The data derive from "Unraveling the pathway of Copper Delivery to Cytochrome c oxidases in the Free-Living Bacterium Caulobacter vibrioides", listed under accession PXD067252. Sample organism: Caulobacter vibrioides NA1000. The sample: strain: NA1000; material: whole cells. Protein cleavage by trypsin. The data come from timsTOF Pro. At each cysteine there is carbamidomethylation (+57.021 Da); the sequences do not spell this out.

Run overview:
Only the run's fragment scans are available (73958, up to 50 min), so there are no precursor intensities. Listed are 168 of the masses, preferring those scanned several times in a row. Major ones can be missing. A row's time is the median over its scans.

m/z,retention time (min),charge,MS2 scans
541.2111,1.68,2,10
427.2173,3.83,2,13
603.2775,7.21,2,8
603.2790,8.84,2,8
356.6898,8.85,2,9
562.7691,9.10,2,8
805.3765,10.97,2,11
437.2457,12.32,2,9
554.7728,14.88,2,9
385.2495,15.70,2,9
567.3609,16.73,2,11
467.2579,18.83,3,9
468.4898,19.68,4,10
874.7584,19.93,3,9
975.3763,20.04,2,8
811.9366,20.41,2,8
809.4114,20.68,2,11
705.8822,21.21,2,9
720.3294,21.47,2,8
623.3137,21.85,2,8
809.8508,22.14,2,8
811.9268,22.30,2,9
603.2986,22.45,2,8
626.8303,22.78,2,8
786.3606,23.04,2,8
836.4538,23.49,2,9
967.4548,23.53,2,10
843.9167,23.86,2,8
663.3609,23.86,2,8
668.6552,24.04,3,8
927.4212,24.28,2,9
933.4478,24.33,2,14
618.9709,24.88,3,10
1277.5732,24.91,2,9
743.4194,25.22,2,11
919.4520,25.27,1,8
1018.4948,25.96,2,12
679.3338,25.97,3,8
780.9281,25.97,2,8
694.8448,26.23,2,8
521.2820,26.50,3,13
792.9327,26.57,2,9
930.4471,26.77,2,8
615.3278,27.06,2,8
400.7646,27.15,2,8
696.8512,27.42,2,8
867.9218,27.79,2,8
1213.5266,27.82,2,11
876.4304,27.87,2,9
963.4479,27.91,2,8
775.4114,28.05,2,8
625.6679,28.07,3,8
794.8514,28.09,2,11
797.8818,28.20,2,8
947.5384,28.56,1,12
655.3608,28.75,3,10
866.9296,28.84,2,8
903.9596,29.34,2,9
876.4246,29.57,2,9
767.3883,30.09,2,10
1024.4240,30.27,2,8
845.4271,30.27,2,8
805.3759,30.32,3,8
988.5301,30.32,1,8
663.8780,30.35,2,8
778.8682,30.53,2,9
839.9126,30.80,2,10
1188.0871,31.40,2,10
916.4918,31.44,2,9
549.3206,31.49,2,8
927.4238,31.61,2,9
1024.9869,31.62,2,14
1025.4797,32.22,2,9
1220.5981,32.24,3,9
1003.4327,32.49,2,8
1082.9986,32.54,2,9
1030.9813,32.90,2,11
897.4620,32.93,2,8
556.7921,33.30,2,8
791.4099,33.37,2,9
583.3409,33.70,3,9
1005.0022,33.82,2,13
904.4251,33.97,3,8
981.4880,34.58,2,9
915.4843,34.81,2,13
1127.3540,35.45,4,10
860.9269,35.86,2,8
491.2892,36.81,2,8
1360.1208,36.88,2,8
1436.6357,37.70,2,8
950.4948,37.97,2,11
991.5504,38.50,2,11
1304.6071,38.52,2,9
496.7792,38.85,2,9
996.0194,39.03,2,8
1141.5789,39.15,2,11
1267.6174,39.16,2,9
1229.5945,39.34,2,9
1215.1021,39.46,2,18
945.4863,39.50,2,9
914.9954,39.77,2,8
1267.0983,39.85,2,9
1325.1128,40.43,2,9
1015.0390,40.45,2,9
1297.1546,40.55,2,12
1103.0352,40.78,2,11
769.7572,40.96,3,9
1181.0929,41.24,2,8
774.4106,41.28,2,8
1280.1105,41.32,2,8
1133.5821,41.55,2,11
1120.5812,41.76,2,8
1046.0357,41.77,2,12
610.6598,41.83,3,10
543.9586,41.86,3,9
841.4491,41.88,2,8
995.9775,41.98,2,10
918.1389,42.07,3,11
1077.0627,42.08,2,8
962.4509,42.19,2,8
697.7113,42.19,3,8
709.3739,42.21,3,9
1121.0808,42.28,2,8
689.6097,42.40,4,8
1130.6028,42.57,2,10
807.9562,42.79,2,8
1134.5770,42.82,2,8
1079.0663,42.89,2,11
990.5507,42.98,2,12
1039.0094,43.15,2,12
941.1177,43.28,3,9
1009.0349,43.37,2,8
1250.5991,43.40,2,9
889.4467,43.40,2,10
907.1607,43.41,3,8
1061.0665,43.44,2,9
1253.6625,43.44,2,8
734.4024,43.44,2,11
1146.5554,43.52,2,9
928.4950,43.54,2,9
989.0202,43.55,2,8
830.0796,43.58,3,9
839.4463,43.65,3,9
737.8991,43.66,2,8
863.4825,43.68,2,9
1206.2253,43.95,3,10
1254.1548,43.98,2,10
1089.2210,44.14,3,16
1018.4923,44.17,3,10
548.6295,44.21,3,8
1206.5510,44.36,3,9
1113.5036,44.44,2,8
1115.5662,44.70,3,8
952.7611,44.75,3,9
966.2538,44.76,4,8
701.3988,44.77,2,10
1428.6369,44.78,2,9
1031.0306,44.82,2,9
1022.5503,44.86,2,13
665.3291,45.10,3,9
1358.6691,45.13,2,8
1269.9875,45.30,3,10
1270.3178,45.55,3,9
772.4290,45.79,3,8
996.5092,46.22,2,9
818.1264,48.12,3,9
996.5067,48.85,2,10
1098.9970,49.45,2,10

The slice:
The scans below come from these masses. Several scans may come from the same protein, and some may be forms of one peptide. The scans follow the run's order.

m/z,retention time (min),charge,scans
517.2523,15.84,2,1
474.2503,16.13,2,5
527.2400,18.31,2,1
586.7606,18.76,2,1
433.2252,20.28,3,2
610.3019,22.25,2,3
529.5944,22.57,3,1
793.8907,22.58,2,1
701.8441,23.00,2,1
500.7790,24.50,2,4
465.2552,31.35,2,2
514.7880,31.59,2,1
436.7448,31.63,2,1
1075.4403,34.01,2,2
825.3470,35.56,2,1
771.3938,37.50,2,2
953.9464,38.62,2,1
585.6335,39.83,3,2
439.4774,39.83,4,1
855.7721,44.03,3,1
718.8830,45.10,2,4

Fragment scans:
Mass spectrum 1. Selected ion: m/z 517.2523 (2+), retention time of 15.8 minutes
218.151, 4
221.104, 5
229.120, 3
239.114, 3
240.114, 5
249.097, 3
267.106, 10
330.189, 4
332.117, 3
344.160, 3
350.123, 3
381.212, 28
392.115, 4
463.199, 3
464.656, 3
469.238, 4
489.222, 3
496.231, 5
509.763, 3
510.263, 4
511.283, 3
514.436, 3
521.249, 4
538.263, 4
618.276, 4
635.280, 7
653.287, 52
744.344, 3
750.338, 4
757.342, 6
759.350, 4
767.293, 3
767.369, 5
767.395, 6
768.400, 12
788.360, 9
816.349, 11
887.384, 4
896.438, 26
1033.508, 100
Ions assigned:
y2	218.151
internal-LD	229.120
a2	239.114
y4-17^2+	240.114
b2-18	249.097
b2	267.106
y3	381.212
y4	496.231
a5	510.263
b5	538.263
b6-18	635.280
b6	653.287
y7	767.395
a7	788.360
b7	816.349
b8	887.384
y8	896.438
Top candidate: HEGTLDYAK
Confidence: 99%
Source protein: Acyl-CoA dehydrogenase, short-chain specific (CCNA_01369, A0A0H3C7X5)

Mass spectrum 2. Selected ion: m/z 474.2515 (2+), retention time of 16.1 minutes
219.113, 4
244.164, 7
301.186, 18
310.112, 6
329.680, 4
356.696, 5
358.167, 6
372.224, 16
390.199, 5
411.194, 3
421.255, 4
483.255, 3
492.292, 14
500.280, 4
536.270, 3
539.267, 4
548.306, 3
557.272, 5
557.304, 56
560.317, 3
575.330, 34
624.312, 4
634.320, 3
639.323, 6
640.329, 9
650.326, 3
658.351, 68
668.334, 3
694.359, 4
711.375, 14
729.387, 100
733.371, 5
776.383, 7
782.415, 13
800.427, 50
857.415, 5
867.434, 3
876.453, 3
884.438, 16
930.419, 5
Ions assigned:
b2	219.113
y2	244.164
y3	301.186
y7^2+	329.680
y4	372.224
y5-17	483.255
y5	500.280
y6	557.304
y7	658.351
y8-18	711.375
y8	729.387
y9-18	782.415
y9	800.427
Top candidate: FAATGQAGPK
Confidence: 99%
Source protein: ExbD-family protein (CCNA_00324, A0A0H3C4A4)

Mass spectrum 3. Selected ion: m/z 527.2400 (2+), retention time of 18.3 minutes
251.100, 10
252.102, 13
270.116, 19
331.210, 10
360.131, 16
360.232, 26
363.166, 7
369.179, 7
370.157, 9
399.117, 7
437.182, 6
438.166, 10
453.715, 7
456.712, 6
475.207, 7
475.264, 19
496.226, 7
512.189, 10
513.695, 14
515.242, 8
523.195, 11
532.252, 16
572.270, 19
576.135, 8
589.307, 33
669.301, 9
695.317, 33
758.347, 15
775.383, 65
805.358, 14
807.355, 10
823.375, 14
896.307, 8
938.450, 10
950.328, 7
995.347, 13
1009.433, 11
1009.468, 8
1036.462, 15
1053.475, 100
Ions assigned:
a2	251.100
y3	360.232
a3	437.182
y4	475.264
y5-17	572.270
y5	589.307
y6-17	758.347
y6	775.383
y7	938.450
parent	1053.475
Top candidate: DYWNDKGR
Confidence: 99%
Source protein: Aldo-keto reductase (CCNA_02724, A0A0H3CBB2)

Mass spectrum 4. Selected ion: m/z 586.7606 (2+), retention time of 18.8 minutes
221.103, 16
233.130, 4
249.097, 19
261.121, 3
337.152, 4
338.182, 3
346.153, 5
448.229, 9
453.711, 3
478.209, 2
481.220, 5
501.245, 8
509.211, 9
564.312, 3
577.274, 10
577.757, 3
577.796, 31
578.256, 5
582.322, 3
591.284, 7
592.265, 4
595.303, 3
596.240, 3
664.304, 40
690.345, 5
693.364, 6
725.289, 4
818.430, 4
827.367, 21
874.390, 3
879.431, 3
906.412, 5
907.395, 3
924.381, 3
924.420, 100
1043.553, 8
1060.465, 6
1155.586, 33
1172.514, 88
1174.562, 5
Ions assigned:
a2	221.103
internal-PY-28	233.130
b2	249.097
internal-PY	261.121
b3	346.153
y3	448.229
y7-18^2+	453.711
a4	481.220
b4	509.211
y4	577.274
parent-18^2+	577.757
b5	596.240
y5	664.304
b6	725.289
y6	827.367
y7-18	906.412
y7-17	907.395
y7	924.420
parent	1172.514
Top candidate: (pyro)-QHPYSEWSR
Confidence: 99%
Source protein: Outer membrane protein assembly factor BamD (bamD, Q9A6U9)

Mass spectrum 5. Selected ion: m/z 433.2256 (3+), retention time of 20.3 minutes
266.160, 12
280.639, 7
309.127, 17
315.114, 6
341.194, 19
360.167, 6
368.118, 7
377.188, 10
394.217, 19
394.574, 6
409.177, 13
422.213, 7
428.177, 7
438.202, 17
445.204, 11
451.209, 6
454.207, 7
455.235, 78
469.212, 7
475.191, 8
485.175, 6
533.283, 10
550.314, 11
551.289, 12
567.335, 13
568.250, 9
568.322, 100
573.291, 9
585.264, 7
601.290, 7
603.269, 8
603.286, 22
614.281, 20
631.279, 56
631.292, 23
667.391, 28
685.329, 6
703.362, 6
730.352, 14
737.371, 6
Ions assigned:
y2-18	266.160
y3	341.194
internal-LNGH	422.213
b5-17	428.177
y4-17	438.202
b5	445.204
y4	455.235
y5-17	551.289
y5	568.322
a6	603.286
b6	631.279
y6	667.391
b7	730.352
Top candidate: KDGSGWVLNGHK
Confidence: 90%
Source protein: Acyl-CoA dehydrogenase, short-chain specific (CCNA_01369, A0A0H3C7X5)

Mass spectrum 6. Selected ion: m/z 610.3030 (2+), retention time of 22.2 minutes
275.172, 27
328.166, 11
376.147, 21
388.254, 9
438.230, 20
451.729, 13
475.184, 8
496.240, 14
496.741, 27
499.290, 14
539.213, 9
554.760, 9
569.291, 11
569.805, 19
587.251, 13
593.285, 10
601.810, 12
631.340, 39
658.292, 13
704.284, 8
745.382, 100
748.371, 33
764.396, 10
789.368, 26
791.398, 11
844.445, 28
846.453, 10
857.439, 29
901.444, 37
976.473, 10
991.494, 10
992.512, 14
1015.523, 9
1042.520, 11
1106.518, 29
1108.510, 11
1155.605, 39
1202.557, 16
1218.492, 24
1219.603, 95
Ions assigned:
y3	275.172
b3	376.147
y4	388.254
y9^2+	496.240
y5-17	499.290
y6	631.340
b6	704.284
y7	745.382
y8	844.445
y9	991.494
y10	1106.518
Top candidate: IDM(ox)VNDQLAGK
Confidence: 99%
Source protein: Outer membrane protein assembly factor BamD (bamD, Q9A6U9)

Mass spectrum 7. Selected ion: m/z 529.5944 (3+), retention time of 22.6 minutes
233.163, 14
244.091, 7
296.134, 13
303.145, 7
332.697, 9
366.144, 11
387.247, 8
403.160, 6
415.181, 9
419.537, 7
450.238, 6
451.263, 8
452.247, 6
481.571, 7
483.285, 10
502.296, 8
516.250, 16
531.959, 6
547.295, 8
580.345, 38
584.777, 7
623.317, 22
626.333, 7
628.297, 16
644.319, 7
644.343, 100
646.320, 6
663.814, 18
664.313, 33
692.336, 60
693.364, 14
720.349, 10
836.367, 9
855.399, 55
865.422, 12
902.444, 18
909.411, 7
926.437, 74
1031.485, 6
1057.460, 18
Ions assigned:
a2	233.163
y3	451.263
y9^2+	516.250
y10^2+	584.777
y5	623.317
y11^2+	628.297
y12^2+	663.814
y13^2+	720.349
y8	902.444
y9	1031.485
Top candidate: FIASHEAHAGDLYR
Confidence: 99%
Source protein: Nitropropane dioxygenase/trans-enoyl-CoA reductase family (CCNA_03489, A0A0H3CD75)
Likely co-fragmented peptide: MAYYEAGPR, 2+, precursor 529.24. Ions: b3 366.144, y6 692.336, y7 855.399, y8 926.437

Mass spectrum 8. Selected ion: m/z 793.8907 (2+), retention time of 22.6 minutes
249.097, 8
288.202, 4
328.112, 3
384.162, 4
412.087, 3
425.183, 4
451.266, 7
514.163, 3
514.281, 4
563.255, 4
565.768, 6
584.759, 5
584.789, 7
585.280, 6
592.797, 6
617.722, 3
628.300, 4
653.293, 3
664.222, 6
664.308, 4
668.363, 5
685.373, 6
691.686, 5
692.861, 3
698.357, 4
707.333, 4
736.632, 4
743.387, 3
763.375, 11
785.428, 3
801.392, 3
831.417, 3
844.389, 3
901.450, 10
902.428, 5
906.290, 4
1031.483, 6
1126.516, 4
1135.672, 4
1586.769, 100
Same neutral mass as scan 7, at another charge and at about the same time. Recurring here: that scan's y3, y9, y10^2+ and y11^2+.
Ions assigned:
y3	451.266
y10^2+	584.789
y11^2+	628.300
y7	831.417
y9	1031.483
Top candidate: FIASHEAHAGDLYR
Confidence: 90%
Source protein: Nitropropane dioxygenase/trans-enoyl-CoA reductase family (CCNA_03489, A0A0H3CD75)

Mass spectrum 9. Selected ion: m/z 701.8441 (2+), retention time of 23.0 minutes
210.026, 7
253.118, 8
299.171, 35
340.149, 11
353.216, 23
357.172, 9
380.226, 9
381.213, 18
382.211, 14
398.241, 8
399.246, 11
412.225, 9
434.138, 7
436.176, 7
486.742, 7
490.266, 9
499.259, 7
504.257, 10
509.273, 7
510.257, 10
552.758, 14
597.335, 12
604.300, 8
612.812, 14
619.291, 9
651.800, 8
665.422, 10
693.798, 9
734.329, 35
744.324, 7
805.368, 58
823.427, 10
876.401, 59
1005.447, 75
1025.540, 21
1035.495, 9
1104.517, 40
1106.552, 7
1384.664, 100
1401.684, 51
Ions assigned:
b3	299.171
b4-18	380.226
b4-17	381.213
b4	398.241
y4	490.266
b5-18	509.273
b5-17	510.257
y10^2+	552.758
y6	734.329
y7	805.368
y8	876.401
y9	1005.447
y10	1104.517
Top candidate: QAVVEAADEDTVR
Confidence: 99%
Source protein: Nitropropane dioxygenase/trans-enoyl-CoA reductase family (CCNA_03489, A0A0H3CD75)

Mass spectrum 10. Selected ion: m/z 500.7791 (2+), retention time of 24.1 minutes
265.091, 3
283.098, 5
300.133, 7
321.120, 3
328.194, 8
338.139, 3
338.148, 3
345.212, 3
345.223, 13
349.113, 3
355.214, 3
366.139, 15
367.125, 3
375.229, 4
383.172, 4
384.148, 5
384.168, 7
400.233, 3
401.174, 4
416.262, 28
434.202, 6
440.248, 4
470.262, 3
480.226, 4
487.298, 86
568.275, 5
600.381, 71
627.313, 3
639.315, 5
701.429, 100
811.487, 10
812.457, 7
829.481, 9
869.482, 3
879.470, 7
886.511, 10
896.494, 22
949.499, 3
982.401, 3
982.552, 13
Ions assigned:
b3-17	283.098
b3	300.133
y3-17	328.194
y3	345.223
b4-18	383.172
b4-17	384.148
b4	401.174
y4	416.262
y5	487.298
b6-17	568.275
y6	600.381
b7-17	639.315
y7	701.429
y8-18	811.487
y8-17	812.457
y8	829.481
y9-17	869.482
y9	886.511
Top candidate: NGQTLAAIGR
Confidence: 99%
Source protein: Outer membrane protein assembly factor BamD (bamD, Q9A6U9)

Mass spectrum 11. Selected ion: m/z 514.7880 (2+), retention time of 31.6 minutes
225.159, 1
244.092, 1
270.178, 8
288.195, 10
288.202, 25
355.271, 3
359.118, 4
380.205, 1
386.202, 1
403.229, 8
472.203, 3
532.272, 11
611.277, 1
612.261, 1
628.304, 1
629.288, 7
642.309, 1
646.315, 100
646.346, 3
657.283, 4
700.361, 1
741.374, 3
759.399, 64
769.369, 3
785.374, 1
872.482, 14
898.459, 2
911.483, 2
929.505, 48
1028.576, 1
Ions assigned:
internal-NE	244.092
b3	270.178
y2	288.202
internal-NED	359.118
y6^2+	380.205
y3-17	386.202
y3	403.229
internal-INED	472.203
y4	532.272
y5-18	628.304
y5-17	629.288
y5	646.315
b7	741.374
y6	759.399
y7	872.482
y8	929.505
parent	1028.576
Top candidate: VGLINEDIR
Confidence: 99%
Source protein: ExbD-family protein (CCNA_00324, A0A0H3C4A4)

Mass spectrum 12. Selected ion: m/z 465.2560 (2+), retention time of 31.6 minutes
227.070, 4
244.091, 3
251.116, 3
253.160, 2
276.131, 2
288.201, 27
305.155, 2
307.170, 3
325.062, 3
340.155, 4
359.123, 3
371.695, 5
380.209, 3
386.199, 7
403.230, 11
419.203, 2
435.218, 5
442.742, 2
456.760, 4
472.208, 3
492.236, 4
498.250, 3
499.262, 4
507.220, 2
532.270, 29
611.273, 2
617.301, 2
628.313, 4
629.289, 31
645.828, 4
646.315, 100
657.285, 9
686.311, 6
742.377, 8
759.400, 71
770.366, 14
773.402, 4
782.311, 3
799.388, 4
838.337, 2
Compared with scan 11, this peptide measures about 99.06 Da lighter. Recurring here: that scan's y2, y3, y4, y5, y6 and y6^2+.
Ions assigned:
internal-NE	244.091
y2	288.201
y6-17^2+	371.695
y6^2+	380.209
y3-17	386.199
y3	403.230
y4	532.270
y5-18	628.313
y5-17	629.289
y5	646.315
y6-17	742.377
y6	759.400
Top candidate: GLINEDIR
Confidence: 99%
Source protein: ExbD-family protein (CCNA_00324, A0A0H3C4A4)

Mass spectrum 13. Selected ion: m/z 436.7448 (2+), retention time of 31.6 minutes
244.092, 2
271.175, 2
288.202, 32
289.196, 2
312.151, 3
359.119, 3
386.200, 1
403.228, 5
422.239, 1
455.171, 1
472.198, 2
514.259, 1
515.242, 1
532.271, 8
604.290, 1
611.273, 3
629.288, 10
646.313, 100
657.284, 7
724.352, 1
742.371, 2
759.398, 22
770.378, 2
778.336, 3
Relative to scan 12, this peptide measures about 57.02 Da lighter. Recurring here: that scan's y2, y3, y4, y5 and y6.
Ions assigned:
internal-NE	244.092
y2-17	271.175
y2	288.202
internal-NED	359.119
y3-17	386.200
y3	403.228
y4-18	514.259
y4-17	515.242
y4	532.271
y5-17	629.288
y5	646.313
y6-17	742.371
y6	759.398
Top candidate: LINEDIR
Confidence: 99%
Source protein: ExbD-family protein (CCNA_00324, A0A0H3C4A4)

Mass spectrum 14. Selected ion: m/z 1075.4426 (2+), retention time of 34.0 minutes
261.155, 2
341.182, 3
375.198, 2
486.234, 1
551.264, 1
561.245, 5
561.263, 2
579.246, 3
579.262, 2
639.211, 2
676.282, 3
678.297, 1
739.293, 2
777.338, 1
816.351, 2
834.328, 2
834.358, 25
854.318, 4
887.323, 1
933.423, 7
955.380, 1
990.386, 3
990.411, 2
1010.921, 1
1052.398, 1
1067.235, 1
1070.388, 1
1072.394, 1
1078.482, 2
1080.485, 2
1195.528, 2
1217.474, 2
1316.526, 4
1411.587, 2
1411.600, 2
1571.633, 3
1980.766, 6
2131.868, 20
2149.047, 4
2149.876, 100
Ions assigned:
y3	261.155
y4	375.198
y5-18	486.234
a5	551.264
b5-18	561.245
y6	561.263
b5	579.262
y7	676.282
b6	739.293
y8	777.338
y9-18	816.351
y9	834.358
b7	854.318
y10	933.423
b8	955.380
y18^2+	990.386
b9-18	1052.398
b9	1070.388
y11	1080.485
y12	1195.528
b10	1217.474
b11	1316.526
y14	1411.600
y15	1571.633
parent	2149.876
Top candidate: AVCTFCDTDFVGTDGENGGK
Confidence: 99%
Source protein: 7-carboxy-7-deazaguanine synthase (queE, Q9A3P3)

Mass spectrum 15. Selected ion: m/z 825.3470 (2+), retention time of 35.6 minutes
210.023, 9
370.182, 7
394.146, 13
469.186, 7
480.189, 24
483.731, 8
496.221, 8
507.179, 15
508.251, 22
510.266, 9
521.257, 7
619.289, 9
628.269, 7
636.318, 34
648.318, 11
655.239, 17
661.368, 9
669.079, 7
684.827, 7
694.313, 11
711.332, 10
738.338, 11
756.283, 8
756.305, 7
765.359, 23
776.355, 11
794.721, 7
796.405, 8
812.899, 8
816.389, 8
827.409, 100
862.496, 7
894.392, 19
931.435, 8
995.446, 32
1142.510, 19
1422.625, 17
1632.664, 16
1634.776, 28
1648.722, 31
Ions assigned:
b3	394.146
y4	508.251
y5-17	619.289
y5	636.318
b6	756.305
y6	765.359
y7	894.392
y8	995.446
y9	1142.510
Top candidate: MDFNFTEEQSM(ox)VR
Confidence: 99%
Source protein: Acyl-CoA dehydrogenase, short-chain specific (CCNA_01369, A0A0H3C7X5)

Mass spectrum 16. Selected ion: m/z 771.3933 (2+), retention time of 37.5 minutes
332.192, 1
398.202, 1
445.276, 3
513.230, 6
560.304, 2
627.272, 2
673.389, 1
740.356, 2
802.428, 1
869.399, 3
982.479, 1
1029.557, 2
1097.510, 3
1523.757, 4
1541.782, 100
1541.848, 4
Ions assigned:
y3	332.192
b4	398.202
y4	445.276
b5	513.230
y5	560.304
b6	627.272
y6	673.389
b7	740.356
y7	802.428
b8	869.399
b9	982.479
y9	1029.557
b10	1097.510
parent	1541.782
Top candidate: QS(-h2o)SLDNLEIDLNAK
Confidence: 35%
Other contenders: QSS(-h2o)LDNLEIDLNAK, 35%; QSSLD(-h2o)NLEIDLNAK, 20%
Localization is not certain.
Source protein: ExbD-family protein (CCNA_00324, A0A0H3C4A4)

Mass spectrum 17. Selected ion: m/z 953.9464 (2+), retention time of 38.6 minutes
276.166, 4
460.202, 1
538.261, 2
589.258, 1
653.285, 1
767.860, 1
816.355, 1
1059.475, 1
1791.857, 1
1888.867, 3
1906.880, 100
Ions assigned:
y2	276.166
b5	460.202
y4	538.261
b6-18	589.258
y5	653.285
y12^2+	767.860
y6	816.355
y8	1059.475
y15	1791.857
parent	1906.880
Top candidate: DSVASFLQDKYDFDTR
Confidence: 90%
Source protein: Acyl-CoA dehydrogenase, short-chain specific (CCNA_01369, A0A0H3C7X5)

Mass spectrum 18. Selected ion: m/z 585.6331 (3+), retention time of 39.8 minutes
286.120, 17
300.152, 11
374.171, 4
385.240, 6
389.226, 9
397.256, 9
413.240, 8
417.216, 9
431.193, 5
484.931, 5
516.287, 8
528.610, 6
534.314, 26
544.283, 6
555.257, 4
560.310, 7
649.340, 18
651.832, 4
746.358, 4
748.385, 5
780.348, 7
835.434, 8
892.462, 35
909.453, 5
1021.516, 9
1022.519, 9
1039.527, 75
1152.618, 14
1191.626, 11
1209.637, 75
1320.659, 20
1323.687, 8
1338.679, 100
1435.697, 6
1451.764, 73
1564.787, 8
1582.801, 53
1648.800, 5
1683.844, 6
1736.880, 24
Ions assigned:
b3-18	286.120
y3	397.256
internal-IEGL	413.240
b4	417.216
internal-MIEG	431.193
y4	534.314
y5	649.340
y7	835.434
y8	892.462
y9-18	1021.516
y9-18 isotope	1022.519
y9	1039.527
y10	1152.618
y11-18	1191.626
y11	1209.637
y12-18	1320.659
y12	1338.679
y13	1451.764
y14-18	1564.787
y14	1582.801
y15	1683.844
Top candidate: ATMIEGLFGSVDHHLK
Confidence: 99%
Source protein: Acyl-CoA dehydrogenase, short-chain specific (CCNA_01369, A0A0H3C7X5)

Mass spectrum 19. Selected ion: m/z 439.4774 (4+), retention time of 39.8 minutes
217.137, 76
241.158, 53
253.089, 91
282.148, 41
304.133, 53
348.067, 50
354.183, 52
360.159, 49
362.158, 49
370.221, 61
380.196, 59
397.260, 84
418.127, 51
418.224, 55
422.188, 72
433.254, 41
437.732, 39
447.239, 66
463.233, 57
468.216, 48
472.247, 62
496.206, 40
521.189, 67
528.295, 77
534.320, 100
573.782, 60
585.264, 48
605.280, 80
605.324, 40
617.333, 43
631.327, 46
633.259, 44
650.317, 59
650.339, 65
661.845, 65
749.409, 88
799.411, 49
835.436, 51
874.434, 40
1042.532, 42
Same neutral mass as scan 18, in a different charge state and at about the same time. Recurring here: that scan's y3, y4 and y7.
Ions assigned:
b3	304.133
y3	397.260
y7^2+	418.224
y8-18^2+	437.732
y4	534.320
b6-18	585.264
y11^2+	605.324
y5-18	631.327
y7	835.436
Top candidate: ATMIEGLFGSVDHHLK
Confidence: 90%
Source protein: Acyl-CoA dehydrogenase, short-chain specific (CCNA_01369, A0A0H3C7X5)

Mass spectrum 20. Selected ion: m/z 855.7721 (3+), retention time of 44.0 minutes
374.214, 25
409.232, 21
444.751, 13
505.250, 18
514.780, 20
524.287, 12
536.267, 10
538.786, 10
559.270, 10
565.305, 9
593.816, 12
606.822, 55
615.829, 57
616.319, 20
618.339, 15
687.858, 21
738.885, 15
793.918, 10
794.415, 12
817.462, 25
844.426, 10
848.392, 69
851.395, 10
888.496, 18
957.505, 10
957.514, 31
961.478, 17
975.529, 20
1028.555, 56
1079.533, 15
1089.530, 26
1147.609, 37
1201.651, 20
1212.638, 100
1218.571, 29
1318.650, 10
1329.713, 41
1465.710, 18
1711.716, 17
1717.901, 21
Ions assigned:
y4	374.214
b8^2+	409.232
b9^2+	444.751
y5	505.250
b11-18^2+	514.780
y10-18^2+	536.267
b12-18^2+	565.305
b13-18^2+	615.829
y6	618.339
b15^2+	738.885
b16-18^2+	793.918
b16-17^2+	794.415
b8	817.462
y8	848.392
b9	888.496
b10-18	957.514
y9	961.478
b10	975.529
b11-18	1028.555
y10	1089.530
b12	1147.609
y11	1218.571
b14-18	1329.713
b17	1717.901
Top candidate: HPSITAPIASATTVEQLDDLMGAAR
Confidence: 90%
Source protein: Aldo-keto reductase (CCNA_02724, A0A0H3CBB2)

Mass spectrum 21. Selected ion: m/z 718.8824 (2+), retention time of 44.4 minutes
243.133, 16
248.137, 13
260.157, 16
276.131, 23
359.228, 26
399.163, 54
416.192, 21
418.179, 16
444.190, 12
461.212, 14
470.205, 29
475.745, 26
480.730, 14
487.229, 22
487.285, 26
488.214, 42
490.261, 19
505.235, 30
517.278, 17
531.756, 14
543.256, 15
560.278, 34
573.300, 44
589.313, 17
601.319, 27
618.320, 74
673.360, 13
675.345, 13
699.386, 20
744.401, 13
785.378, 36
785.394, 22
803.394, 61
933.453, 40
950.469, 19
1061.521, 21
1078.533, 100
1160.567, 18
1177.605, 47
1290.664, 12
Ions assigned:
y2-17	243.133
a2	248.137
y2	260.157
b2	276.131
y3	359.228
b4-18	416.192
internal-ANFQ	461.212
b5-18	487.229
y4	487.285
b5-17	488.214
b5	505.235
b6	618.320
b8-18	785.394
b8	803.394
b9-17	933.453
b9	950.469
b10-17	1061.521
b10	1078.533
b11-17	1160.567
b11	1177.605
b12	1290.664
Top candidate: QFGTAIANFQVLQ
Confidence: 99%
Source protein: Acyl-CoA dehydrogenase, short-chain specific (CCNA_01369, A0A0H3C7X5)

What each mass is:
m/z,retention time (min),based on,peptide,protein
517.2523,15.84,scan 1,HEGTLDYAK,"Acyl-CoA dehydrogenase, short-chain specific (A0A0H3C7X5)"
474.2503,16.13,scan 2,FAATGQAGPK,ExbD-family protein (A0A0H3C4A4)
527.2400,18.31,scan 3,DYWNDKGR,Aldo-keto reductase (A0A0H3CBB2)
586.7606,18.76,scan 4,(pyro)-QHPYSEWSR,bamD
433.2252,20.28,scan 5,KDGSGWVLNGHK,"Acyl-CoA dehydrogenase, short-chain specific (A0A0H3C7X5)"
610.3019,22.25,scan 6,IDM(ox)VNDQLAGK,bamD
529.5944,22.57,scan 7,FIASHEAHAGDLYR,Nitropropane dioxygenase/trans-enoyl-CoA reductase family (A0A0H3CD75)
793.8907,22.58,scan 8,FIASHEAHAGDLYR,Nitropropane dioxygenase/trans-enoyl-CoA reductase family (A0A0H3CD75)
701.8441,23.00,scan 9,QAVVEAADEDTVR,Nitropropane dioxygenase/trans-enoyl-CoA reductase family (A0A0H3CD75)
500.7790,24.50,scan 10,NGQTLAAIGR,bamD
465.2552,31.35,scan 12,GLINEDIR,ExbD-family protein (A0A0H3C4A4)
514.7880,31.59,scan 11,VGLINEDIR,ExbD-family protein (A0A0H3C4A4)
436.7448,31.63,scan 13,LINEDIR,ExbD-family protein (A0A0H3C4A4)
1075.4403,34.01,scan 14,AVCTFCDTDFVGTDGENGGK,queE
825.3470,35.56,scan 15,MDFNFTEEQSM(ox)VR,"Acyl-CoA dehydrogenase, short-chain specific (A0A0H3C7X5)"
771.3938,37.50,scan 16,QS(-h2o)SLDNLEIDLNAK (site uncertain),ExbD-family protein (A0A0H3C4A4)
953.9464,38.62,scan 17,DSVASFLQDKYDFDTR,"Acyl-CoA dehydrogenase, short-chain specific (A0A0H3C7X5)"
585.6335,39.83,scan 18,ATMIEGLFGSVDHHLK,"Acyl-CoA dehydrogenase, short-chain specific (A0A0H3C7X5)"
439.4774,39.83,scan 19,ATMIEGLFGSVDHHLK,"Acyl-CoA dehydrogenase, short-chain specific (A0A0H3C7X5)"
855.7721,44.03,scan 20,HPSITAPIASATTVEQLDDLMGAAR,Aldo-keto reductase (A0A0H3CBB2)
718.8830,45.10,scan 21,QFGTAIANFQVLQ,"Acyl-CoA dehydrogenase, short-chain specific (A0A0H3C7X5)"

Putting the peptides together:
- Scans 1, 5, 15, 17, 18, 19 and 21: 6 peptides of Acyl-CoA dehydrogenase, short-chain specific (CCNA_01369, A0A0H3C7X5). These scans cover residues 1-29, 143-154, 254-262, 266-278 and 353-368 of its 379 residues.
- Scans 2, 11, 12, 13 and 16: 5 peptides of ExbD-family protein (CCNA_00324, A0A0H3C4A4). These scans cover residues 88-111 and 144-152 of its 152 residues.
- Scans 3 and 20: 2 peptides of Aldo-keto reductase (CCNA_02724, A0A0H3CBB2). These scans cover residues 239-246 and 274-298 of its 314 residues.
- Scans 4, 6 and 10: 3 peptides of Outer membrane protein assembly factor BamD (bamD, Q9A6U9). These scans cover residues 70-78, 166-176 and 187-196 of its 305 residues.
- Scans 7, 8 and 9: 2 peptides of Nitropropane dioxygenase/trans-enoyl-CoA reductase family (CCNA_03489, A0A0H3CD75). These scans cover residues 197-223 of its 321 residues.